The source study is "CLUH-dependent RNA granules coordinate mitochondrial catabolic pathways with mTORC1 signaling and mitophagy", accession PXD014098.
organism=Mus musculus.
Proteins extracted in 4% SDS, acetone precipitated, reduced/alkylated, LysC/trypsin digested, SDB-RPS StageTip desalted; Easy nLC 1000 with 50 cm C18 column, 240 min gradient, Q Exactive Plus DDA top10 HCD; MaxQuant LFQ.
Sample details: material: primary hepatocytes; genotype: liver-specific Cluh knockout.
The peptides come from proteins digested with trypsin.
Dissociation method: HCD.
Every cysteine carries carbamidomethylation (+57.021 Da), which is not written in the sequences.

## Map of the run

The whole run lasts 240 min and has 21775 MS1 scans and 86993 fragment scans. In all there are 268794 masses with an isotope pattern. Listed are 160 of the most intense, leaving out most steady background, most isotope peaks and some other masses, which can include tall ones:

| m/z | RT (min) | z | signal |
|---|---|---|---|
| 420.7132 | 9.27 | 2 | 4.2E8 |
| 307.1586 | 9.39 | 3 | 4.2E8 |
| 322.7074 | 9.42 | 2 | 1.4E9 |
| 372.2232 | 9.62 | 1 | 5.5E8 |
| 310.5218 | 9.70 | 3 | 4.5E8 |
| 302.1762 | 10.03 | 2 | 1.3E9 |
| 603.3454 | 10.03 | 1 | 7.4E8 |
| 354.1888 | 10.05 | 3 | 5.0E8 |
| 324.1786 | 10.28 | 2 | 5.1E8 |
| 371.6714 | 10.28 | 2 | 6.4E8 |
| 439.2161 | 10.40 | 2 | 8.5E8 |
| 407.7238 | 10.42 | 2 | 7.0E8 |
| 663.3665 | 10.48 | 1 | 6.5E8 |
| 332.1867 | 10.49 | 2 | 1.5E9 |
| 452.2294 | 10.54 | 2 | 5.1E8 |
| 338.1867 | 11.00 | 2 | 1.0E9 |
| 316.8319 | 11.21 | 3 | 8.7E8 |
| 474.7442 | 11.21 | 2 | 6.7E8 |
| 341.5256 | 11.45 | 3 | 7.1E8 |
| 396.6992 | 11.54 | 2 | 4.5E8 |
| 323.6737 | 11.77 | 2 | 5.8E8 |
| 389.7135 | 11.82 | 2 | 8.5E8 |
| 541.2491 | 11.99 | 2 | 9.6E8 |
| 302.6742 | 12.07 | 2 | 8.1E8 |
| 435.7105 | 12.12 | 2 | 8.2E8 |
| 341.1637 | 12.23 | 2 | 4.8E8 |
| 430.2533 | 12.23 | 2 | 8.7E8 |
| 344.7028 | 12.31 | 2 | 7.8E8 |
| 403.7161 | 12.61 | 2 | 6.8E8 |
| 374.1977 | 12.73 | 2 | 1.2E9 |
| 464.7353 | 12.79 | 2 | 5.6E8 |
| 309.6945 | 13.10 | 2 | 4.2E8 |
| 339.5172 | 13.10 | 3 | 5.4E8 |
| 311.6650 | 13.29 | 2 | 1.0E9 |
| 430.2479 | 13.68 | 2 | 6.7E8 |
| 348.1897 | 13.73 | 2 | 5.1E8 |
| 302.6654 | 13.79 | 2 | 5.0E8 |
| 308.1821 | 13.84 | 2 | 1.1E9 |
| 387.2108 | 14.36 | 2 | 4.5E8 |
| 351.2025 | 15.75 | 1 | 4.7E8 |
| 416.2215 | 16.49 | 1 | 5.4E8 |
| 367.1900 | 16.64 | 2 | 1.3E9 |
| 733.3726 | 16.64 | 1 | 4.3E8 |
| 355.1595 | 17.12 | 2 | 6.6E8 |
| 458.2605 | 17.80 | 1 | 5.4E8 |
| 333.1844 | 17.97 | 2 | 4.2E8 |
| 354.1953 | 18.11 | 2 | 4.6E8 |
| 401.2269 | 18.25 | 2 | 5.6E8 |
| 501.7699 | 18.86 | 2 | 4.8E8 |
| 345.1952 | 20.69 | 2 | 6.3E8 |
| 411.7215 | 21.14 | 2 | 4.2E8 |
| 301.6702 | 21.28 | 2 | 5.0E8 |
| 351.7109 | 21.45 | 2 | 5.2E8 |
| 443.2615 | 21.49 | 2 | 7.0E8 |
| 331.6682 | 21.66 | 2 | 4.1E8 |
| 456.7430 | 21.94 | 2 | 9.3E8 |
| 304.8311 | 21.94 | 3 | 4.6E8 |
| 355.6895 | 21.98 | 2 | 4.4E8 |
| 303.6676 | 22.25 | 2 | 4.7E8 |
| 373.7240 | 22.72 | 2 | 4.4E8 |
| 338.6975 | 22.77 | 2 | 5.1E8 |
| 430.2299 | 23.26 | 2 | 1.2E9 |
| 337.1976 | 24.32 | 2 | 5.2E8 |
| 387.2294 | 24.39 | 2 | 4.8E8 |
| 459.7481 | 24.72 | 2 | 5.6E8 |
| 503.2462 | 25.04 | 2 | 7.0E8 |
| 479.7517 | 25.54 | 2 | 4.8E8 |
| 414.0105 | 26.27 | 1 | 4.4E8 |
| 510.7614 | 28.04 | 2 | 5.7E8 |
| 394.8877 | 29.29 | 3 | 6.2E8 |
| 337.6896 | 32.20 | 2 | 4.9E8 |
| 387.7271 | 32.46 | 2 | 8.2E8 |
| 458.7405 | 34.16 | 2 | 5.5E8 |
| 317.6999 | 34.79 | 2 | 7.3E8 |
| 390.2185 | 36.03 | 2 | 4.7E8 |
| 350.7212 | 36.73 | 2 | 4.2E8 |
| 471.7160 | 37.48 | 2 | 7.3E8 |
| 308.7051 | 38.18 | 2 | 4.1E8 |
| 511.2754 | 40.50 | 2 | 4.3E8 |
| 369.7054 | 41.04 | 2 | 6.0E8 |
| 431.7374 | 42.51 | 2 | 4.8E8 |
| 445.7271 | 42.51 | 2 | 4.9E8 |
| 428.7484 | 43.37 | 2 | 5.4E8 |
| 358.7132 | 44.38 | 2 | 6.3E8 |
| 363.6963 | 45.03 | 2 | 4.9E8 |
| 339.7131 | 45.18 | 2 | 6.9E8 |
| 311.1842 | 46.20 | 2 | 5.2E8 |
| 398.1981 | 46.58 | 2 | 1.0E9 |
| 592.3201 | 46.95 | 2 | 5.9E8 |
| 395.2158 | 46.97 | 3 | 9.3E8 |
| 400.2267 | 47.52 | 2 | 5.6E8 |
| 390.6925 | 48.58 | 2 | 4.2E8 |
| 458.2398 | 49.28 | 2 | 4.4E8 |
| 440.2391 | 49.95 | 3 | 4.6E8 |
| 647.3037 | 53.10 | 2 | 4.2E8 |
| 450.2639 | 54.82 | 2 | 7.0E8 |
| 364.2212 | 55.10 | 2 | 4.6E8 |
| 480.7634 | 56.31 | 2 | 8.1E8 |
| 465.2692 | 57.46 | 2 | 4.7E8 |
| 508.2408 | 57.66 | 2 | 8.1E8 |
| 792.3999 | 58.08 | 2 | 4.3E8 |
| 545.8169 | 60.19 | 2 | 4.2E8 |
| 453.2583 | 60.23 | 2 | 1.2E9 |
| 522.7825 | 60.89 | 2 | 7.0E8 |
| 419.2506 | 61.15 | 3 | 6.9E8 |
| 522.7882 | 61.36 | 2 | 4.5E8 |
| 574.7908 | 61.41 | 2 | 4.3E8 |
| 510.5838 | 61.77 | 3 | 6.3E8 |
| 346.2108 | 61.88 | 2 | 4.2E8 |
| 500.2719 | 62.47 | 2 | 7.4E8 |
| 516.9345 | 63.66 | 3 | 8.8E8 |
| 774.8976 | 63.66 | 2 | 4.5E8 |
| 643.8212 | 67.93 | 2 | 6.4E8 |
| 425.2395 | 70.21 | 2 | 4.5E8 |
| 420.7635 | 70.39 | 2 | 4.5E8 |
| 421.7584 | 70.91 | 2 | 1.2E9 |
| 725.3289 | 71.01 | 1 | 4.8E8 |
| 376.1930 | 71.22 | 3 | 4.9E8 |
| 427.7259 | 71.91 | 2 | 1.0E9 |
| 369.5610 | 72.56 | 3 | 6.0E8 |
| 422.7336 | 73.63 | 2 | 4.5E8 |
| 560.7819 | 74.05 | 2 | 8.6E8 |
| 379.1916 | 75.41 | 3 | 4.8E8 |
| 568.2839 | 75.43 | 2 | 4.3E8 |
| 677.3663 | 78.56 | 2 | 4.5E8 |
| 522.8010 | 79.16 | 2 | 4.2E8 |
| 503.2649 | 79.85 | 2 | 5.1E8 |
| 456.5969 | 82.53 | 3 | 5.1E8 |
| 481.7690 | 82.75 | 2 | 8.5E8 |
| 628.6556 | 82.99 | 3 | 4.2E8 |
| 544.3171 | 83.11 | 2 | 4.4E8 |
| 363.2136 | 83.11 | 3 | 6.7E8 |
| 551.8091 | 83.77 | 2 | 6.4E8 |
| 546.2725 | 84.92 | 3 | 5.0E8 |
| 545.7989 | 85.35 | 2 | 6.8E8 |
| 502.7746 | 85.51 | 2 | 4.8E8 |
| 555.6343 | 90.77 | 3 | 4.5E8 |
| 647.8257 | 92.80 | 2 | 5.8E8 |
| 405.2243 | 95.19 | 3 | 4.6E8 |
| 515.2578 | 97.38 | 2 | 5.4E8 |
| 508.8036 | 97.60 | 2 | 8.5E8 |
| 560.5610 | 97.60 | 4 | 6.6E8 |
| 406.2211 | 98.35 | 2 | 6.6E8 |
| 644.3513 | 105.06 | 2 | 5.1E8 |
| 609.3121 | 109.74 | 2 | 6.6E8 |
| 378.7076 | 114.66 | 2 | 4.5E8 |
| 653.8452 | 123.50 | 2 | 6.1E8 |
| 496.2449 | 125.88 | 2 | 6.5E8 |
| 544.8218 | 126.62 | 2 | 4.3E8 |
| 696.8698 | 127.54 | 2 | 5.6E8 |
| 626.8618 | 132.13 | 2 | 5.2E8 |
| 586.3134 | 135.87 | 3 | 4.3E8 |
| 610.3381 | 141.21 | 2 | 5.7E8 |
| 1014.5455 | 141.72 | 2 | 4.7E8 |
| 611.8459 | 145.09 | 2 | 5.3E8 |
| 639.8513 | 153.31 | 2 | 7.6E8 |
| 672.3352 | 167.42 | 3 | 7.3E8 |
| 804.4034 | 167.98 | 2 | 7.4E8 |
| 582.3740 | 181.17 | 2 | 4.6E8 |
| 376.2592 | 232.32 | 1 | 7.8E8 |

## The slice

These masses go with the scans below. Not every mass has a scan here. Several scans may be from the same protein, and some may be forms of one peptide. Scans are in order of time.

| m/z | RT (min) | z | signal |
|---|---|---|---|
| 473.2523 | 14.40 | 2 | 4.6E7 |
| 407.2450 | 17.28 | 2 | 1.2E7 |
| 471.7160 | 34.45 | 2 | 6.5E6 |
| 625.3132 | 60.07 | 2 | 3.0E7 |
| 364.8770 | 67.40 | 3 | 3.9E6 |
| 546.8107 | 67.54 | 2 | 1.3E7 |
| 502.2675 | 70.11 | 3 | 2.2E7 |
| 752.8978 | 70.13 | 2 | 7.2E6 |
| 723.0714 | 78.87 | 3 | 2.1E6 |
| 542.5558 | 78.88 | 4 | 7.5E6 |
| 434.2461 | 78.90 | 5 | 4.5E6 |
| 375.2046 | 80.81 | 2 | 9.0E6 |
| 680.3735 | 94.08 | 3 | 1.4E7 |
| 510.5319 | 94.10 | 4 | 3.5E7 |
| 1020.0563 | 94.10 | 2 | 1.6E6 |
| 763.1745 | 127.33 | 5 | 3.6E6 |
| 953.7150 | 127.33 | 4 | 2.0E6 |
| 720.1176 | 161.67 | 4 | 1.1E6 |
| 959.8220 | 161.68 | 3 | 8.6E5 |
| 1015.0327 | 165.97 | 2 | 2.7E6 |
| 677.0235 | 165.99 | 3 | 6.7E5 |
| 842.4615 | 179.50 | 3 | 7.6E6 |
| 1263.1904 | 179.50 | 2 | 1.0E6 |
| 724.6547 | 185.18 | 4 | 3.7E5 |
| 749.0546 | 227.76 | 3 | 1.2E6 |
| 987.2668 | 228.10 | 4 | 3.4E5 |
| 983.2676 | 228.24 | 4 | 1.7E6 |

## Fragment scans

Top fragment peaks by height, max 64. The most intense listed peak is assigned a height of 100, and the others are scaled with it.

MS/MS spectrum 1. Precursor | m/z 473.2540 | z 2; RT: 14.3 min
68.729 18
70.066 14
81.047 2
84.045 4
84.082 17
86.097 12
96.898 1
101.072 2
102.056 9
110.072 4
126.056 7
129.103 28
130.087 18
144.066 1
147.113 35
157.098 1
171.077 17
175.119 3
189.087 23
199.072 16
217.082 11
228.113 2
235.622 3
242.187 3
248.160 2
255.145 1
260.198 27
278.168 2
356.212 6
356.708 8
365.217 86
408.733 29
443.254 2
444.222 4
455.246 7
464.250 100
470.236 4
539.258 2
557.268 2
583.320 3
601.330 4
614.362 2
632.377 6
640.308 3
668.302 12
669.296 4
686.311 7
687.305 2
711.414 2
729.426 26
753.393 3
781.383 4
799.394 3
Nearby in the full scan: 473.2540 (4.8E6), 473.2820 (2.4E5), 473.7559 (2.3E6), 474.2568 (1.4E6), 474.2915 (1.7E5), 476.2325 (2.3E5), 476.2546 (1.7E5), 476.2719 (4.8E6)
Match: ESPSRELK 0.99
Source protein: Beta-glucuronidase (Gusb, P12265)
Annotated peaks: Imm-P at 70.066, Imm-E-H2O at 84.045, Imm-K-NH3 at 84.082, Imm-L/I at 86.097, a1 at 102.056, y1-H2O at 129.103, y1-NH3 at 130.087, y1 at 147.113, a2 at 189.087, b2-H2O at 199.072, b2 at 217.082, y2-H2O at 242.187, y2 at 260.198, y6-H2O^2 at 356.212, y6^2 at 365.217, y7^2 at 408.733, precursor-H2O^2 at 464.250, internal PSRE at 470.236, b5-H2O at 539.258, b5 at 557.268, internal PSREL at 583.320, y5-H2O at 614.362, y5 at 632.377, b6-H2O at 668.302, b6 at 686.311, y6-H2O at 711.414, y6 at 729.426, b7-H2O at 781.383, b7 at 799.394

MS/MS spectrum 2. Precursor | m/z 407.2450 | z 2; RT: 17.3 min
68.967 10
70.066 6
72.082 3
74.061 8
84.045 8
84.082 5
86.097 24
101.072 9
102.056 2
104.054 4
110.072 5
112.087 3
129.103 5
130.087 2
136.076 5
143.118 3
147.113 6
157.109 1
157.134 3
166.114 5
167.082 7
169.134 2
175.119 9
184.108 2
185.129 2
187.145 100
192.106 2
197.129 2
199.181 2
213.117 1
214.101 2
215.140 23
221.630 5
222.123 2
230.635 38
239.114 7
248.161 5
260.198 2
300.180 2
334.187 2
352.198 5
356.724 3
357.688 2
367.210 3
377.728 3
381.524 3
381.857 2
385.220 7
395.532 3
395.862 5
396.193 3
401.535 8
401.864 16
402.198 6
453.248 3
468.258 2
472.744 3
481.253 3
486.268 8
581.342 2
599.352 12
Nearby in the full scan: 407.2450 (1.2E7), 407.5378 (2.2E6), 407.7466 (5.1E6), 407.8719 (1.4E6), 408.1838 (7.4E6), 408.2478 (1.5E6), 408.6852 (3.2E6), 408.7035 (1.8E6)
Match: TLITHTK 0.99
Source protein: Beta-glucuronidase (Gusb, P12265)
Annotated peaks: a1 at 74.061, Imm-K-NH3 at 84.082, Imm-L/I at 86.097, Imm-H at 110.072, y1-H2O at 129.103, y1-NH3 at 130.087, y1 at 147.113, a2 at 187.145, b2-H2O at 197.129, b2 at 215.140, internal TH at 239.114, y2 at 248.161, y5^2 at 300.180, internal ITH-H2O at 334.187, internal ITH at 352.198, y6^2 at 356.724, y3-H2O at 367.210, y3 at 385.220, internal ITHT at 453.248, y4-H2O at 468.258, y4 at 486.268, y5-H2O at 581.342, y5 at 599.352

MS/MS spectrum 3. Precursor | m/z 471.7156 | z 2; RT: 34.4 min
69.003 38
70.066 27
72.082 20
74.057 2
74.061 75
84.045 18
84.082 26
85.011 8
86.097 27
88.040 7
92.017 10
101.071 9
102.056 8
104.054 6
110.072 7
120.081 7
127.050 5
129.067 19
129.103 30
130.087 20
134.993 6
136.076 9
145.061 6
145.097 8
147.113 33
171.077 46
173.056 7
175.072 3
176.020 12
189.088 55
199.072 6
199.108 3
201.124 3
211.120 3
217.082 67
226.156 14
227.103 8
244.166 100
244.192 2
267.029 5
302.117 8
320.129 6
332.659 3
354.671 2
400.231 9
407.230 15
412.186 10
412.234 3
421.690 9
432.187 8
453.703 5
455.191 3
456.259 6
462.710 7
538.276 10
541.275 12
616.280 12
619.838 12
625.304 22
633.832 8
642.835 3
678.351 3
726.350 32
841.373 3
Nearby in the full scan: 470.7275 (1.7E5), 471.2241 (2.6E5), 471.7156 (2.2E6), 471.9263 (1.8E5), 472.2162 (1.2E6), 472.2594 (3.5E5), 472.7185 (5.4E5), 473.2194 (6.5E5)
Match: TDTSMYPK 0.99
Source protein: Beta-glucuronidase (Gusb, P12265)
Annotated peaks: Imm-P at 70.066, a1 at 74.061, Imm-K-NH3 at 84.082, Imm-D at 88.040, Imm-M at 104.054, y1-H2O at 129.103, y1-NH3 at 130.087, Imm-Y at 136.076, y1 at 147.113, a2 at 189.088, b2-H2O at 199.072, b2 at 217.082, y2-H2O at 226.156, y2 at 244.166, internal TSM-H2O at 302.117, internal TSM at 320.129, y6-H2O^2 at 354.671, y3 at 407.230, y7-H2O^2 at 412.186, precursor-H2O^2 at 462.710, y4 at 538.276, y5 at 625.304, y6 at 726.350, y7 at 841.373

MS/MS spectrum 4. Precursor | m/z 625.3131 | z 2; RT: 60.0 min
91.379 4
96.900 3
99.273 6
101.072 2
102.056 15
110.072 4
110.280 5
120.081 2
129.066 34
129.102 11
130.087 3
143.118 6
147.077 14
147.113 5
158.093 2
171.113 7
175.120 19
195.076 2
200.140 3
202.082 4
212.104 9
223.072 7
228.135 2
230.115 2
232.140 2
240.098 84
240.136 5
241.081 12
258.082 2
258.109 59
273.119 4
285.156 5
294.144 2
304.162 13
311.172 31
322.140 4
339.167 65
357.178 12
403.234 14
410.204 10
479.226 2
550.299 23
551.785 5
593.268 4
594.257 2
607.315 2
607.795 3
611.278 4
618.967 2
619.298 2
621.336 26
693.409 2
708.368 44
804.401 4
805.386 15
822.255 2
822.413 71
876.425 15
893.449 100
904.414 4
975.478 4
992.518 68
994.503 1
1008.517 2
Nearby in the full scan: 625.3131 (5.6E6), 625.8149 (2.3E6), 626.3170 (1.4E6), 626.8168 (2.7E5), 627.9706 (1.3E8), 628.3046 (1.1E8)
Match: EQVANSAFVER 0.99
Source protein: Heat shock protein HSP 90-beta (Hsp90ab1, P11499)
Annotated peaks: Imm-Q at 101.072, a1 at 102.056, Imm-F at 120.081, internal VA-CO at 143.118, y1-NH3 at 158.093, internal VA at 171.113, y1 at 175.120, internal QV-CO at 200.140, internal NS at 202.082, internal QV at 228.135, a2 at 230.115, b2-H2O at 240.098, b2-NH3 at 241.081, b2 at 258.109, internal ANS at 273.119, internal VAN at 285.156, y2 at 304.162, y5^2 at 311.172, b3-H2O at 339.167, b3 at 357.178, y3 at 403.234, b4-H2O at 410.204, y4 at 550.299, y10-H2O^2 at 551.785, b6-H2O at 611.278, y5 at 621.336, y6 at 708.368, y7-H2O at 804.401, y7-NH3 at 805.386, y7 at 822.413, y8-NH3 at 876.425, y8 at 893.449, y9 at 992.518

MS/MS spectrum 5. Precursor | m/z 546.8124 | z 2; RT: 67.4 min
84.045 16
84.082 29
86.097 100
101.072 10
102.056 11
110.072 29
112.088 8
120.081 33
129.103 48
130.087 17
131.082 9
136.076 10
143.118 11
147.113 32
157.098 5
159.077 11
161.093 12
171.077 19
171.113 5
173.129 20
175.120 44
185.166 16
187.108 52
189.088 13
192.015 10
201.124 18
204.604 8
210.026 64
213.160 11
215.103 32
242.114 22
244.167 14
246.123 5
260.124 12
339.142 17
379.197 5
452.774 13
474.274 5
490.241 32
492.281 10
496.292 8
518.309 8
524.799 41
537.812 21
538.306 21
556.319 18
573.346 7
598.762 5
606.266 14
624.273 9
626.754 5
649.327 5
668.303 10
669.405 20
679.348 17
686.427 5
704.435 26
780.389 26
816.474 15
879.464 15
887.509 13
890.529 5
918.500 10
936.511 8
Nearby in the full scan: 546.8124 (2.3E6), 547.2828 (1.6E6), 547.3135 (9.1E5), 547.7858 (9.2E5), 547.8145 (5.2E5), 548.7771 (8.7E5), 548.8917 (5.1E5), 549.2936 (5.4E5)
Match: TSAFILRER 0.99
Source protein: Beta-glucuronidase (Gusb, P12265)
Annotated peaks: Imm-E-H2O at 84.045, Imm-L/I at 86.097, Imm-E at 102.056, Imm-R-NH3 at 112.088, Imm-F at 120.081, a2 at 161.093, b2-H2O at 171.077, y1 at 175.120, b2 at 189.088, b3-H2O at 242.114, b3 at 260.124, y7^2 at 452.774, y8^2 at 496.292, precursor-H2O^2 at 537.812, precursor-NH3^2 at 538.306, y4-NH3 at 556.319, y4 at 573.346, y5-NH3 at 669.405, y5 at 686.427, y6-NH3 at 816.474, y7-NH3 at 887.509, b8 at 918.500

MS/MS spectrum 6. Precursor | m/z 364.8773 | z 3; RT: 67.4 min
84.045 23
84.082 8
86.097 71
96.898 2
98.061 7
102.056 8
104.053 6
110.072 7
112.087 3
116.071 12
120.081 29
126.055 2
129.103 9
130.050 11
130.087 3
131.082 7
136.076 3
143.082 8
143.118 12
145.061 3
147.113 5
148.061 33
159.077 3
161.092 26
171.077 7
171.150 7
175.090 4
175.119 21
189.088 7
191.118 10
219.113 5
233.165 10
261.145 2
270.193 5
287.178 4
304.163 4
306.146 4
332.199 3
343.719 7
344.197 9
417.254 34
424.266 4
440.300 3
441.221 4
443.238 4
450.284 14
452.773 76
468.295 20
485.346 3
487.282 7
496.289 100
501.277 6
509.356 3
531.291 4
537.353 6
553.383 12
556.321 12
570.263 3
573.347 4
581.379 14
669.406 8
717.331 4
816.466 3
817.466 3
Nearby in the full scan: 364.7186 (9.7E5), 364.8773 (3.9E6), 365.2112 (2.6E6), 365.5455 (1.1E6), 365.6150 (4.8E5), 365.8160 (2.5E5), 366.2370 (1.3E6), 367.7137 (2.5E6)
The same neutral mass as scan 5, at another charge and at about the same time. Recurring here: scan 5's b2, y1, y4, y7^2 and y8^2.
Match: TSAFILRER 0.99
Source protein: Beta-glucuronidase (Gusb, P12265)
Annotated peaks: Imm-E-H2O at 84.045, Imm-L/I at 86.097, Imm-E at 102.056, Imm-R-NH3 at 112.087, Imm-F at 120.081, internal SA-CO at 131.082, internal SA at 159.077, a2 at 161.092, b2-H2O at 171.077, y1 at 175.119, b2 at 189.088, internal AF-CO at 191.118, internal AF at 219.113, internal LR at 270.193, y4^2 at 287.178, y2 at 304.163, internal SAF at 306.146, internal AFI at 332.199, y5^2 at 343.719, y6^2 at 417.254, y3-NH3 at 443.238, y7^2 at 452.773, y8-H2O^2 at 487.282, y8^2 at 496.289, y4-NH3 at 556.321, y4 at 573.347, y5-NH3 at 669.406

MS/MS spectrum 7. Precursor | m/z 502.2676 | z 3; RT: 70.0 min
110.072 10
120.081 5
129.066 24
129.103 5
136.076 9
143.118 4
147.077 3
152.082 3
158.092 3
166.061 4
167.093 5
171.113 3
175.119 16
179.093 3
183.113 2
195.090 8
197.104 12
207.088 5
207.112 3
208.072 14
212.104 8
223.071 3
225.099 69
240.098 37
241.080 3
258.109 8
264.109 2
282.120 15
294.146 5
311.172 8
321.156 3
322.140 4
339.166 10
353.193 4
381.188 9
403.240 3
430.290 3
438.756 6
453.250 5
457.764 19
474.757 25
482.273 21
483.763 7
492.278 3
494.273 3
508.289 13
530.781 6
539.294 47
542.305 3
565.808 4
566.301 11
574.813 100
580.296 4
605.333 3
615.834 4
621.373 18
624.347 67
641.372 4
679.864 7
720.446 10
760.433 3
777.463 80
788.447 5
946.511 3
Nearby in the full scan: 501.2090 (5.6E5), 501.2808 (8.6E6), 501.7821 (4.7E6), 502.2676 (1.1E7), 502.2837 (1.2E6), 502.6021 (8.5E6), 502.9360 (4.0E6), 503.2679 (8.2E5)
Against scan 4, the neutral mass is about 255.17 Da heavier. Recurring here: that scan's b2 and y1. Moved by the same mass, divided by the ion's charge: that scan's y5^2 to 438.756 (y7^2 here).
Match: EQVANSAFVERVR 0.99
Source protein: Heat shock protein HSP 90-beta (Hsp90ab1, P11499)
Annotated peaks: Imm-F at 120.081, internal VA-CO at 143.118, y1-NH3 at 158.092, internal VA at 171.113, y1 at 175.119, b2-H2O at 240.098, b2-NH3 at 241.080, b2 at 258.109, b3-H2O at 339.166, y6^2 at 403.240, y3 at 430.290, y7^2 at 438.756, y8^2 at 482.273, y9-NH3^2 at 530.781, y9^2 at 539.294, y4-NH3 at 542.305, y10-H2O^2 at 565.808, y10-NH3^2 at 566.301, y10^2 at 574.813, y11-NH3^2 at 615.834, y11^2 at 624.347, y5-NH3 at 641.372, y12-NH3^2 at 679.864, y6-NH3 at 788.447, y8-NH3 at 946.511

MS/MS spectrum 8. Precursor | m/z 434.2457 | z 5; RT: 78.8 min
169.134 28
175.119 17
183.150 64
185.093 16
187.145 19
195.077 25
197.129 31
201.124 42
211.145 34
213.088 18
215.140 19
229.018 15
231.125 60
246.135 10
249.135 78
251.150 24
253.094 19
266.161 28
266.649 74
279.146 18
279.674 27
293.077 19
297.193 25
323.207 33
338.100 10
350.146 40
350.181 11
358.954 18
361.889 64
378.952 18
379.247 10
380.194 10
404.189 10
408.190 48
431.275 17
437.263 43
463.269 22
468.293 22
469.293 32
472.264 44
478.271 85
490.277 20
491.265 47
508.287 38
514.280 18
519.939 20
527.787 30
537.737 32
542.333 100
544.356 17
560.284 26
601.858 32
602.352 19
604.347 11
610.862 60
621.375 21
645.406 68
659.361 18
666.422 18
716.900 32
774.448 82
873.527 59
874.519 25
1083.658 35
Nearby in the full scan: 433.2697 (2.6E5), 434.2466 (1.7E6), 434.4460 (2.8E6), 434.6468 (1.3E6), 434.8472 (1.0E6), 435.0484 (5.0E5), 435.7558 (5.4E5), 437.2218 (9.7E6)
Match: KHLEINPDHPIVETLRQK 0.99
Source protein: Heat shock protein HSP 90-beta (Hsp90ab1, P11499)
Annotated peaks: internal PI-CO at 183.150, internal PD-CO at 185.093, internal TL-CO at 187.145, internal TL-H2O at 197.129, internal PI at 211.145, internal PD at 213.088, internal TL at 215.140, b4-NH3^2 at 246.135, b2-NH3 at 249.135, internal HL at 251.150, internal DH at 253.094, b2 at 266.161, y5^2 at 323.207, internal PDH at 350.146, y9^3 at 361.889, b3 at 379.247, internal HLE at 380.194, y3 at 431.275, y7^2 at 437.263, y12^3 at 478.271, b4-H2O at 490.277, b4-NH3 at 491.265, b4 at 508.287, y9^2 at 542.333, y4 at 544.356, internal PDHPI at 560.284, y10-H2O^2 at 601.858, y10-NH3^2 at 602.352, b5-NH3 at 604.347, y10^2 at 610.862, b5 at 621.375, y5 at 645.406, y12^2 at 716.900, y6 at 774.448, y7 at 873.527, y9 at 1083.658

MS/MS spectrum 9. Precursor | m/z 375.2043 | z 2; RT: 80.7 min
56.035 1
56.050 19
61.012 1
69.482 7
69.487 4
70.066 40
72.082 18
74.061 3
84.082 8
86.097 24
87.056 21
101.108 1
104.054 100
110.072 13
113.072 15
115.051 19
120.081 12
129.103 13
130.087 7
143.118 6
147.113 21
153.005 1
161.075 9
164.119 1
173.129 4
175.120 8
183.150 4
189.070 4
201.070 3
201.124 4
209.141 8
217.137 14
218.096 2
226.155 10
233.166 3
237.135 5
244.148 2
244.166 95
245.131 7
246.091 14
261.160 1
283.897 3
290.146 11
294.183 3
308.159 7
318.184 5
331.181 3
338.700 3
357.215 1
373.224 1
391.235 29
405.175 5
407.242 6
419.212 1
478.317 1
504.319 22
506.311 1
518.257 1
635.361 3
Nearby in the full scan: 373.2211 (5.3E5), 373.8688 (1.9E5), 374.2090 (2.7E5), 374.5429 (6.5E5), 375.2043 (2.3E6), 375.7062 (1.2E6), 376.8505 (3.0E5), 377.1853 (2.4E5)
Match: GGMLFPK 0.99
Source protein: Beta-glucuronidase (Gusb, P12265)
Annotated peaks: Imm-P at 70.066, Imm-K-NH3 at 84.082, Imm-L/I at 86.097, a2 at 87.056, Imm-K at 101.108, Imm-M at 104.054, b2 at 115.051, Imm-F at 120.081, y1-H2O at 129.103, y1-NH3 at 130.087, y1 at 147.113, internal GM-CO at 161.075, internal GM at 189.070, internal ML-CO at 217.137, a3 at 218.096, y2-H2O at 226.155, internal LF-CO at 233.166, y4-NH3^2 at 244.148, y2 at 244.166, internal ML at 245.131, b3 at 246.091, internal LF at 261.160, y5^2 at 318.184, y3-H2O at 373.224, y3 at 391.235, y4 at 504.319, y5 at 635.361

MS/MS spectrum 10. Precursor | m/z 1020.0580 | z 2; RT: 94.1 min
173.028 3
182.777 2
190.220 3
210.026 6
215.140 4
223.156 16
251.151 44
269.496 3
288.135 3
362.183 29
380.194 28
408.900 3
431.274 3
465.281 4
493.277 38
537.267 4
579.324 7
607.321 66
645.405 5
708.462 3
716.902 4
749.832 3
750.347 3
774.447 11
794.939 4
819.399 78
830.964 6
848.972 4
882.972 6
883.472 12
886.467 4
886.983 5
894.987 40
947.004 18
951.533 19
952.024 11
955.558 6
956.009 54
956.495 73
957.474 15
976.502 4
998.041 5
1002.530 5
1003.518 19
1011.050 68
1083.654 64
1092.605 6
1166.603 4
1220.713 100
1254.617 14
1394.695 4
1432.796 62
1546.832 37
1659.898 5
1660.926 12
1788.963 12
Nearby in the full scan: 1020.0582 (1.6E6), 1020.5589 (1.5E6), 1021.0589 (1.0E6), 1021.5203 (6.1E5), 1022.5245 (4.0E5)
Compared with scan 8, the neutral mass is about 128.09 Da lighter. Recurring here: scan 8's y3, y5, y6, y9 and y12^2. Moved by the same mass: that scan's b3 to 251.151 (b2 here), b4 to 380.194 (b3 here), b5 to 493.277 (b4 here).
Match: HLEINPDHPIVETLRQK 0.99
Source protein: Heat shock protein HSP 90-beta (Hsp90ab1, P11499)
Annotated peaks: internal TL at 215.140, a2 at 223.156, b2 at 251.151, b3-H2O at 362.183, b3 at 380.194, y3 at 431.274, a4 at 465.281, b4 at 493.277, a5 at 579.324, b5 at 607.321, y5 at 645.405, y12^2 at 716.902, y6 at 774.447, b7 at 819.399, b15^2 at 882.972, b15^2 isotope at 883.472, y15-NH3^2 at 886.467, y15^2 at 894.987, b16^2 at 947.004, y16^2 at 951.533, precursor-H2O^2 at 1011.050, y9 at 1083.654, b10 at 1166.603, y10 at 1220.713, b12 at 1394.695, y12 at 1432.796, y13 at 1546.832, y15 at 1788.963

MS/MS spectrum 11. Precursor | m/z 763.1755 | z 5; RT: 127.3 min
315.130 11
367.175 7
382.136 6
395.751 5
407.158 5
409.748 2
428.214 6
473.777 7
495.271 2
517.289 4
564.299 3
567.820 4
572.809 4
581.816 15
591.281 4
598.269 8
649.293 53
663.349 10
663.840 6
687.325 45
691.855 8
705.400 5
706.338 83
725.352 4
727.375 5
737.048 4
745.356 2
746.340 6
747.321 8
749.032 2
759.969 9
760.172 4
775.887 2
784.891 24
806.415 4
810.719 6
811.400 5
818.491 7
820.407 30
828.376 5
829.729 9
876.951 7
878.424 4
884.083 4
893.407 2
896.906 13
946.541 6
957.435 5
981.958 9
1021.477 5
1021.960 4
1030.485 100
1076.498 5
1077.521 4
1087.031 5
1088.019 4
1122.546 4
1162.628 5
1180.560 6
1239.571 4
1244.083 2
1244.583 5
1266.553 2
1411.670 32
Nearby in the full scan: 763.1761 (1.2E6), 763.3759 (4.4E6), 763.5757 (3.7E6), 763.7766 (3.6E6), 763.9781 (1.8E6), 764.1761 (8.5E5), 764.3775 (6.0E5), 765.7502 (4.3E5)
Match: THQKPIIQSEYGADAIPGIHEDPPRMFSEEYQK 0.99
Source protein: Beta-glucuronidase (Gusb, P12265)
Annotated peaks: internal GADA at 315.130, b3 at 367.175, internal HED at 382.136, internal YGAD at 407.158, b7^2 at 409.748, b8^2 at 473.777, b4 at 495.271, b9^2 at 517.289, b10-H2O^2 at 572.809, b10^2 at 581.816, y14^3 at 598.269, y10-NH3^2 at 649.293, b11^2 at 663.349, y17^3 at 687.325, b12^2 at 691.855, b6 at 705.400, y11^2 at 706.338, b13^2 at 727.375, b14-H2O^2 at 775.887, b14^2 at 784.891, y21^3 at 810.719, b15-H2O^2 at 811.400, b7 at 818.491, b15^2 at 820.407, y13^2 at 828.376, y22^3 at 829.729, b16^2 at 876.951, y23^3 at 884.083, y14^2 at 896.906, b8 at 946.541, y16^2 at 981.958, y17-H2O^2 at 1021.477, y17-NH3^2 at 1021.960, y17^2 at 1030.485, y18^2 at 1087.031, y19^2 at 1122.546, b10 at 1162.628, y22^2 at 1244.083, y22^2 isotope at 1244.583, y11 at 1411.670

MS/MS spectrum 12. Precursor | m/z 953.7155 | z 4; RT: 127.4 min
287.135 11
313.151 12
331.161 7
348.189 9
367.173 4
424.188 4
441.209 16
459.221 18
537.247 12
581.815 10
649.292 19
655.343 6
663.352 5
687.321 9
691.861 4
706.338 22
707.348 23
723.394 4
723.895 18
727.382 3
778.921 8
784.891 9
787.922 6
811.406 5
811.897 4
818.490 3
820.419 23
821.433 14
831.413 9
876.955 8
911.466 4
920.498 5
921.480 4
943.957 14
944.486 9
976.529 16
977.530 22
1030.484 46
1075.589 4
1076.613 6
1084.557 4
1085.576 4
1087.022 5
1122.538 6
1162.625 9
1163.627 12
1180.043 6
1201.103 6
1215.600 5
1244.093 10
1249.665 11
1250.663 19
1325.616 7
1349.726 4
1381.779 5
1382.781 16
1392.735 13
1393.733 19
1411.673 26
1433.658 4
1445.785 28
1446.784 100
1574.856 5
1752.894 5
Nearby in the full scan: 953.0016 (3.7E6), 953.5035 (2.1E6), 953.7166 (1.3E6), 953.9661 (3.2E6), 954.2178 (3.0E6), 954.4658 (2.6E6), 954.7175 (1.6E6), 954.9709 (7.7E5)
Same neutral mass as scan 11, at another charge and at about the same time. The peaks in common include scan 11's b16^2, y11, y11^2, y17^2, y17^3, y18^2, y19^2 and y22^2.
Match: THQKPIIQSEYGADAIPGIHEDPPRMFSEEYQK 0.90
Source protein: Beta-glucuronidase (Gusb, P12265)
Annotated peaks: b3 at 367.173, b10^2 at 581.815, y10-NH3^2 at 649.292, b11^2 at 663.352, y17^3 at 687.321, b12^2 at 691.861, y11^2 at 706.338, b13^2 at 727.382, b14^2 at 784.891, b15-H2O^2 at 811.406, b15-NH3^2 at 811.897, b7 at 818.490, b15^2 at 820.419, b16^2 at 876.955, y17^2 at 1030.484, y18^2 at 1087.022, y19^2 at 1122.538, b10 at 1162.625, b10 isotope at 1163.627, y20^2 at 1180.043, b22^2 at 1201.103, y22^2 at 1244.093, y23^2 at 1325.616, y11 at 1411.673, y25^2 at 1433.658, b16 at 1752.894
Likely interfering peptide: TASAQPVSSVGVLGLGTM[+15.9949]GR, charge 2, m/z 952.50; its peaks: b4 at 331.161, b5 at 459.221, y5 at 537.247, b7 at 655.343, y7 at 707.348, y10 at 976.529, y11 at 1075.589, y13 at 1249.665, y15 at 1445.785

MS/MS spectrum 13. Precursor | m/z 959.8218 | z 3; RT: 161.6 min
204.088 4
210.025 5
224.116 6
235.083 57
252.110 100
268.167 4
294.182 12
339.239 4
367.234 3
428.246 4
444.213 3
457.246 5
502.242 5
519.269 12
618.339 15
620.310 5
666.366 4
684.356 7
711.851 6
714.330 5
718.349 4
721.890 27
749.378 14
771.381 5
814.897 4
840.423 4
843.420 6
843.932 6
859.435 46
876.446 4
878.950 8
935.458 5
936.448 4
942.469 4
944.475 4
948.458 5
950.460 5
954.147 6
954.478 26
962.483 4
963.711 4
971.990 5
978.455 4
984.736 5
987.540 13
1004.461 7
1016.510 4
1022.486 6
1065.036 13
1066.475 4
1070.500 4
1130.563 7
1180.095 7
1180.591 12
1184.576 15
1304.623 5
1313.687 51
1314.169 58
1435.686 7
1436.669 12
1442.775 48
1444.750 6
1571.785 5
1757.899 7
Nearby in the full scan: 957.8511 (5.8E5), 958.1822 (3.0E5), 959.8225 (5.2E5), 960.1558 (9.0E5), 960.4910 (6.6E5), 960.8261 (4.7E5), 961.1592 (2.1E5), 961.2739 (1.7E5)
Match: NHPAVVMWSVANEPSSALKPAAYYFK 0.99
Source protein: Beta-glucuronidase (Gusb, P12265)
Annotated peaks: a2 at 224.116, b2-NH3 at 235.083, b2 at 252.110, internal PAV at 268.167, y2 at 294.182, internal LKP at 339.239, internal PAVV at 367.234, y3 at 457.246, b5-NH3 at 502.242, b5 at 519.269, b6 at 618.339, y4 at 620.310, internal PAVVMW at 684.356, b13^2 at 718.349, y13^2 at 721.890, b7 at 749.378, y15^2 at 843.420, y7 at 859.435, y16^2 at 878.950, b8 at 935.458, precursor-NH3^3 at 954.147, y18^2 at 971.990, y8 at 987.540, b9 at 1022.486, y19^2 at 1065.036, y20^2 at 1130.563, y21^2 at 1180.095, y21^2 isotope at 1180.591, y24^2 at 1313.687, b13 at 1435.686, y13 at 1442.775

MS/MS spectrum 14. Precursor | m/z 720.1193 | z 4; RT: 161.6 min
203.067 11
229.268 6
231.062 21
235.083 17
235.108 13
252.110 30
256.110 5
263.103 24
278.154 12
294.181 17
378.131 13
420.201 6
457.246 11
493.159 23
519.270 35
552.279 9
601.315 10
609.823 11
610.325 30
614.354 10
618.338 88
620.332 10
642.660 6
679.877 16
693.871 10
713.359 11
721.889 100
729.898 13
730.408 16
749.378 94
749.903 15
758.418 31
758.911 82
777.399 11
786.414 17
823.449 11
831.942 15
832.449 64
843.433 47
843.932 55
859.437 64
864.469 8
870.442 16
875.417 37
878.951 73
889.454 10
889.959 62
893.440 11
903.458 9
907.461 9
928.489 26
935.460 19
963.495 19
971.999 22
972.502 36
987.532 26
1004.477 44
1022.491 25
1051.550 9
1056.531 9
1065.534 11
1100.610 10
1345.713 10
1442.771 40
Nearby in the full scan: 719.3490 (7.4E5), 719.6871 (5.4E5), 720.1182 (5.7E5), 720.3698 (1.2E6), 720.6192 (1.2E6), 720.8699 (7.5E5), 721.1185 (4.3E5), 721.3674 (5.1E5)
The same neutral mass as scan 13, in a different charge state and at about the same time. The peaks in common include that scan's y3, y7, y8, y13, y13^2, y15^2, y16^2 and y18^2.
Match: NHPAVVMWSVANEPSSALKPAAYYFK 0.99
Source protein: Beta-glucuronidase (Gusb, P12265)
Annotated peaks: b2-NH3 at 235.083, internal AY at 235.108, b2 at 252.110, y2 at 294.181, b4 at 420.201, y3 at 457.246, b5 at 519.270, b10-H2O^2 at 552.279, b6-NH3 at 601.315, b6 at 618.338, y13^2 at 721.889, b7 at 749.378, y14-H2O^2 at 777.399, y14^2 at 786.414, y15^2 at 843.433, y15^2 isotope at 843.932, y7 at 859.437, y16-NH3^2 at 870.442, y16^2 at 878.951, a8 at 907.461, y17^2 at 928.489, b8 at 935.460, y18-NH3^2 at 963.495, y18^2 at 971.999, y18^2 isotope at 972.502, y8 at 987.532, b9-H2O at 1004.477, b9 at 1022.491, y19-NH3^2 at 1056.531, y9 at 1100.610, y12 at 1345.713, y13 at 1442.771

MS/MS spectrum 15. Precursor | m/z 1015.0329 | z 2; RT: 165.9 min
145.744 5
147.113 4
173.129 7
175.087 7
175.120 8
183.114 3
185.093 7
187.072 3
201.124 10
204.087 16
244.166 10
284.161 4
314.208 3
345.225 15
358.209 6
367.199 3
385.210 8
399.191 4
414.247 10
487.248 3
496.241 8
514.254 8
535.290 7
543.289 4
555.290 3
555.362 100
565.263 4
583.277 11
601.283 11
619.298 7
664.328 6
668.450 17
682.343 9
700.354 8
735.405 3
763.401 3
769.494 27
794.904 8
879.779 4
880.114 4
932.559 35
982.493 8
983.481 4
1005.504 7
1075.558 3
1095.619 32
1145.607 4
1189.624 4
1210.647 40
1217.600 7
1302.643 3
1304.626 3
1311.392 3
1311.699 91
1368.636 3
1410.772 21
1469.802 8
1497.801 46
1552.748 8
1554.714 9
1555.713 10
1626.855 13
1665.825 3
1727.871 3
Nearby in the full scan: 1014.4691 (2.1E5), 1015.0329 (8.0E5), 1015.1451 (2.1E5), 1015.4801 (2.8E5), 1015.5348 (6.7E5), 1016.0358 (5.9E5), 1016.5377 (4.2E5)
Match: VTTTESVTDYYTLPIGIR 0.99
Source protein: Beta-glucuronidase (Gusb, P12265)
Annotated peaks: a2 at 173.129, y1 at 175.120, b2-H2O at 183.114, b2 at 201.124, b3-H2O at 284.161, y3 at 345.225, b4-H2O at 385.210, b5-H2O at 514.254, y5 at 555.362, b6-H2O at 601.283, b6 at 619.298, y6 at 668.450, b7-H2O at 700.354, y7 at 769.494, y8 at 932.559, y9 at 1095.619, y10 at 1210.647, y11 at 1311.699, y12 at 1410.772, y13 at 1497.801, y14 at 1626.855, y15 at 1727.871

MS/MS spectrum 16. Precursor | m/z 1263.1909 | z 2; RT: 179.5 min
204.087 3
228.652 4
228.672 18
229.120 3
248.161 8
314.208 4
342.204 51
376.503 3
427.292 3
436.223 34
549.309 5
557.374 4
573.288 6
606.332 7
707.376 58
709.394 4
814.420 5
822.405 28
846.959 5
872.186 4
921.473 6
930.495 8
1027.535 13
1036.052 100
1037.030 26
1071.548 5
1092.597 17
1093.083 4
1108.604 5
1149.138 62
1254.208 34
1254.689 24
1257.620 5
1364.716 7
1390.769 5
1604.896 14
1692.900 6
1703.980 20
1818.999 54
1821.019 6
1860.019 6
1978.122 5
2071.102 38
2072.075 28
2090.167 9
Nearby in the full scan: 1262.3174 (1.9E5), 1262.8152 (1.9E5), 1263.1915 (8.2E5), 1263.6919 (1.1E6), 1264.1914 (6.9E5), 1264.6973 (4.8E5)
Match: IDIIPNPQERTLTLVDTGIGMTK 0.99
Source protein: Heat shock protein HSP 90-beta (Hsp90ab1, P11499)
Annotated peaks: b2 at 229.120, y2 at 248.161, a3 at 314.208, b3 at 342.204, internal LTLV at 427.292, y4 at 436.223, y5 at 549.309, y6 at 606.332, y7 at 707.376, y8 at 822.405, y9 at 921.473, y17^2 at 930.495, y19-NH3^2 at 1027.535, y19^2 at 1036.052, y20^2 at 1092.597, y21^2 at 1149.138, precursor-NH3^2 at 1254.689, b12 at 1390.769, b14 at 1604.896, b15 at 1703.980, b16 at 1818.999, y17 at 1860.019, y19 at 2071.102, b19 at 2090.167

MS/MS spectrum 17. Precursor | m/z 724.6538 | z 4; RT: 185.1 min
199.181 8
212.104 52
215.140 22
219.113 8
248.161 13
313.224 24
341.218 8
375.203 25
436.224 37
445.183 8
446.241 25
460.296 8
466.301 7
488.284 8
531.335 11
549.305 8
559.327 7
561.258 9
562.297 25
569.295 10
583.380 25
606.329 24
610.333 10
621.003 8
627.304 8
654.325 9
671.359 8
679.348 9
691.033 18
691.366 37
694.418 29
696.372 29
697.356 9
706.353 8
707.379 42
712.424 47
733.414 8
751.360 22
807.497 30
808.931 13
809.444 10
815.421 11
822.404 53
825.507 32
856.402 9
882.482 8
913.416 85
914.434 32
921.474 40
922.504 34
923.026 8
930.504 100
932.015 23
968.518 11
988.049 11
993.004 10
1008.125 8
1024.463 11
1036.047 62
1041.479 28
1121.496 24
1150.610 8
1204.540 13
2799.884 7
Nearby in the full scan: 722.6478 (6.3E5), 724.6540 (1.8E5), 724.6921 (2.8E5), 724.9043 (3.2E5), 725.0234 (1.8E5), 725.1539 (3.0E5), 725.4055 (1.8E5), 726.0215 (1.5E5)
Compared with scan 16, this peptide measures about 370.22 Da heavier. Recurring here: that scan's y4, y5, y6, y7, y8, y9, y17^2 and y19^2. Shifted by that mass: scan 16's b3 to 712.424 (b6 here).
Match: ELKIDIIPNPQERTLTLVDTGIGMTK 0.90
Source protein: Heat shock protein HSP 90-beta (Hsp90ab1, P11499)
Annotated peaks: internal PN at 212.104, a2 at 215.140, y2 at 248.161, y4 at 436.224, b4-H2O at 466.301, y5 at 549.305, y6 at 606.329, y19^3 at 691.033, y19^3 isotope at 691.366, b6-H2O at 694.418, y7 at 707.379, b6 at 712.424, b7-H2O at 807.497, y15-H2O^2 at 808.931, y8 at 822.404, b7 at 825.507, y9 at 921.474, y17^2 at 930.504, y19^2 at 1036.047

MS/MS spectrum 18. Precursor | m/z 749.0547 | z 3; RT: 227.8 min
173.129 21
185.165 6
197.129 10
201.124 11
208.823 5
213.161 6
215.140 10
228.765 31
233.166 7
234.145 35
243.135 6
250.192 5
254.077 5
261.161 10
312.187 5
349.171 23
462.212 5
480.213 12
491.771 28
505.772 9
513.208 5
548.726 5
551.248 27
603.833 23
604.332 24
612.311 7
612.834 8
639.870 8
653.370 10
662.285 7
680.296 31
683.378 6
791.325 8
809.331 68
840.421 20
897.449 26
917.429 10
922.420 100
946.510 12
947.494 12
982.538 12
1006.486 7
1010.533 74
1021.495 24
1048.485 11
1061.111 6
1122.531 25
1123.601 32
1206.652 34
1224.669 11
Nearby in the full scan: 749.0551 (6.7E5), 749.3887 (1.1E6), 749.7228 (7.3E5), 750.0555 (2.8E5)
Match: FLVDHLDGILTVLEEAMDSK 0.99
Source protein: Ethanolamine-phosphate phospho-lyase (Etnppl, Q8BWU8)
Annotated peaks: internal TV-CO at 173.129, internal LV-CO at 185.165, internal LT-H2O at 197.129, internal TV at 201.124, internal LV at 213.161, internal LT at 215.140, a2 at 233.166, y2 at 234.145, internal LE at 243.135, b2 at 261.161, y3 at 349.171, y4 at 480.213, b9^2 at 505.772, y5 at 551.248, b11-H2O^2 at 603.833, b11-H2O^2 isotope at 604.332, b5 at 612.311, b11^2 at 612.834, b12-H2O^2 at 653.370, y6-H2O at 662.285, y6 at 680.296, y7-H2O at 791.325, y7 at 809.331, b7 at 840.421, b8 at 897.449, y8 at 922.420, a9 at 982.538, b18^2 at 1006.486, b9 at 1010.533, y9 at 1021.495, y10 at 1122.531, b10 at 1123.601, b11-H2O at 1206.652, b11 at 1224.669

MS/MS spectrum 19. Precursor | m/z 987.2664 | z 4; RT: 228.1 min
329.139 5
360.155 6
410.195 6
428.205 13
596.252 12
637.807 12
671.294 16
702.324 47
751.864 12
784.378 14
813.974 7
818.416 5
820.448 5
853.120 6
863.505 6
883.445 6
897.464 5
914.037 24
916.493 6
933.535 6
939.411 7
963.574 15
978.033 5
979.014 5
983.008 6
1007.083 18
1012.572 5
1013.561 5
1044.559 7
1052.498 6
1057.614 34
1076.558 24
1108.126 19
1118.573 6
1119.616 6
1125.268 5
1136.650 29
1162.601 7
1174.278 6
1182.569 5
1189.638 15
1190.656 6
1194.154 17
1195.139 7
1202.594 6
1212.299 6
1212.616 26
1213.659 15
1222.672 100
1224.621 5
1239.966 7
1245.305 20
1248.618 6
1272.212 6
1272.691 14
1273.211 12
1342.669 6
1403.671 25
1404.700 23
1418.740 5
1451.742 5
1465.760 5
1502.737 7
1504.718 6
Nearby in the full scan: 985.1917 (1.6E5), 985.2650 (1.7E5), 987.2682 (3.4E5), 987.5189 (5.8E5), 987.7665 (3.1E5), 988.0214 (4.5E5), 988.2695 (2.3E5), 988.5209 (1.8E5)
Match: VLVDM[+15.9949]SRVQDDEVGDGTTSVTVLAAELLREAESLIAK 0.90
Source protein: T-complex protein 1 subunit beta (Cct2, P80314)
Annotated peaks: b11^2 at 637.807, b12^2 at 702.324, b13^2 at 751.864, y15^2 at 813.974, y16^2 at 863.505, y17^2 at 914.037, b8 at 916.493, y18^2 at 963.574, precursor-NH3^4 at 983.008, y19^2 at 1007.083, b9 at 1044.559, y20^2 at 1057.614, y21^2 at 1108.126, y22^2 at 1136.650, y23^2 at 1194.154, y34^3 at 1212.299, y24-H2O^2 at 1213.659, y24^2 at 1222.672, y35^3 at 1245.305, y25^2 at 1272.212, b12 at 1403.671, y28^2 at 1451.742, b28^2 at 1465.760, b13 at 1502.737

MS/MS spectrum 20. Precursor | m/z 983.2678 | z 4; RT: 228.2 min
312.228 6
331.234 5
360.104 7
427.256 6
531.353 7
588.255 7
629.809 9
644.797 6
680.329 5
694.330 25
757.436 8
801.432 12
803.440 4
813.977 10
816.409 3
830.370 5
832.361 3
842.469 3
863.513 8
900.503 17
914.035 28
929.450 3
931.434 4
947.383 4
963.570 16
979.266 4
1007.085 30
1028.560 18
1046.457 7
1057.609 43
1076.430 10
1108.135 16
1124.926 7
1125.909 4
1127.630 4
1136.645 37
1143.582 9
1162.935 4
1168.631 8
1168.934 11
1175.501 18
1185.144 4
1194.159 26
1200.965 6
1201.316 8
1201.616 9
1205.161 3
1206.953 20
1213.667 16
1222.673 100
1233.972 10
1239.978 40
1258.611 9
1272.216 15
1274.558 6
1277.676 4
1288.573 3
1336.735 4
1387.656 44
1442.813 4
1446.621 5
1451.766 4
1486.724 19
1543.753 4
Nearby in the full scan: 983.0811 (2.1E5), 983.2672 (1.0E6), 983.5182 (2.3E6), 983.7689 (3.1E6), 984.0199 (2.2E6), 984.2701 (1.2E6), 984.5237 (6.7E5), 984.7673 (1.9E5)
Against scan 19, the neutral mass is about 15.99 Da lighter. The peaks in common include scan 19's y19^2, y20^2, y21^2, y22^2, y23^2, y24^2, y25^2 and y28^2. Shifted by that mass, divided by the ion's charge: scan 19's b8 to 900.503, b9 to 1028.560, b11^2 to 629.809, b12 to 1387.656, b12^2 to 694.330.
Match: VLVDMSRVQDDEVGDGTTSVTVLAAELLREAESLIAK 0.99
Source protein: T-complex protein 1 subunit beta (Cct2, P80314)
Annotated peaks: b3 at 312.228, y3 at 331.234, internal DDE at 360.104, b4 at 427.256, y5 at 531.353, b11^2 at 629.809, b12^2 at 694.330, y14^2 at 757.436, b7 at 801.432, y15^2 at 813.977, y8-H2O at 842.469, y16^2 at 863.513, b8 at 900.503, y17^2 at 914.035, y18^2 at 963.570, y19^2 at 1007.085, b9 at 1028.560, y20^2 at 1057.609, y21^2 at 1108.135, y32^3 at 1124.926, y22-H2O^2 at 1127.630, y22^2 at 1136.645, b10 at 1143.582, b33^3 at 1162.935, y23-H2O^2 at 1185.144, y23^2 at 1194.159, y34^3 at 1206.953, y24-H2O^2 at 1213.667, y24^2 at 1222.673, y35^3 at 1239.978, b11 at 1258.611, y25^2 at 1272.216, y36^3 at 1277.676, y26^2 at 1336.735, b12 at 1387.656, y13 at 1442.813, y28^2 at 1451.766, b13 at 1486.724, b14 at 1543.753

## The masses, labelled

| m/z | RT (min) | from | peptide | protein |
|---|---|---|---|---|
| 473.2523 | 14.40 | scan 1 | ESPSRELK | Gusb |
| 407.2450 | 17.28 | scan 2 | TLITHTK | Gusb |
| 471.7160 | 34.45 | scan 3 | TDTSMYPK | Gusb |
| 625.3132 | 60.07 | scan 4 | EQVANSAFVER | Hsp90ab1 |
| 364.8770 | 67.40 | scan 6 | TSAFILRER | Gusb |
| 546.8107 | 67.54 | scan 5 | TSAFILRER | Gusb |
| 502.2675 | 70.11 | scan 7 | EQVANSAFVERVR | Hsp90ab1 |
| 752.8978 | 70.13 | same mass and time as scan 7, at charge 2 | EQVANSAFVERVR | Hsp90ab1 |
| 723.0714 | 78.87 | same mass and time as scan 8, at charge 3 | KHLEINPDHPIVETLRQK | Hsp90ab1 |
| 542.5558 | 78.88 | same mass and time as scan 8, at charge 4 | KHLEINPDHPIVETLRQK | Hsp90ab1 |
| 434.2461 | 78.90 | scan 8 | KHLEINPDHPIVETLRQK | Hsp90ab1 |
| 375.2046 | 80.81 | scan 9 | GGMLFPK | Gusb |
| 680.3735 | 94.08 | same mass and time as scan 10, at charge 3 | HLEINPDHPIVETLRQK | Hsp90ab1 |
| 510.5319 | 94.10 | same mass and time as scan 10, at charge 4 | HLEINPDHPIVETLRQK | Hsp90ab1 |
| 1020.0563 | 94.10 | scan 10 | HLEINPDHPIVETLRQK | Hsp90ab1 |
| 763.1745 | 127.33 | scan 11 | THQKPIIQSEYGADAIPGIHEDPPRMFSEEYQK | Gusb |
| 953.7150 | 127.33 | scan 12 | THQKPIIQSEYGADAIPGIHEDPPRMFSEEYQK | Gusb |
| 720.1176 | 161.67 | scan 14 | NHPAVVMWSVANEPSSALKPAAYYFK | Gusb |
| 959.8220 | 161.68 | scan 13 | NHPAVVMWSVANEPSSALKPAAYYFK | Gusb |
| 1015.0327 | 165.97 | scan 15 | VTTTESVTDYYTLPIGIR | Gusb |
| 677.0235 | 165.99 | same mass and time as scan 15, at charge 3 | VTTTESVTDYYTLPIGIR | Gusb |
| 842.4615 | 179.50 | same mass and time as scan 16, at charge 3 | IDIIPNPQERTLTLVDTGIGMTK | Hsp90ab1 |
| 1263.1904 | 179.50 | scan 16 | IDIIPNPQERTLTLVDTGIGMTK | Hsp90ab1 |
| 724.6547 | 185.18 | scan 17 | ELKIDIIPNPQERTLTLVDTGIGMTK | Hsp90ab1 |
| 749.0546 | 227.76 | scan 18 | FLVDHLDGILTVLEEAMDSK | Etnppl |
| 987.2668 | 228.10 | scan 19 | VLVDM[+15.9949]SRVQDDEVGDGTTSVTVLAAELLREAESLIAK | Cct2 |
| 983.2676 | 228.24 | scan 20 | VLVDMSRVQDDEVGDGTTSVTVLAAELLREAESLIAK | Cct2 |

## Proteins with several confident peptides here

- Scans 1, 2, 3, 5, 6, 9, 11, 12, 13, 14 and 15: 8 peptides of Beta-glucuronidase (Gusb, P12265). These scans cover residues 25-39, 189-196, 306-323, 435-467, 527-559 and 613-621 of its 648 residues.
- Scans 4, 7, 8, 10, 16 and 17: 6 peptides of Heat shock protein HSP 90-beta (Hsp90ab1, P11499). These scans cover residues 70-95, 492-504 and 624-641 of its 724 residues.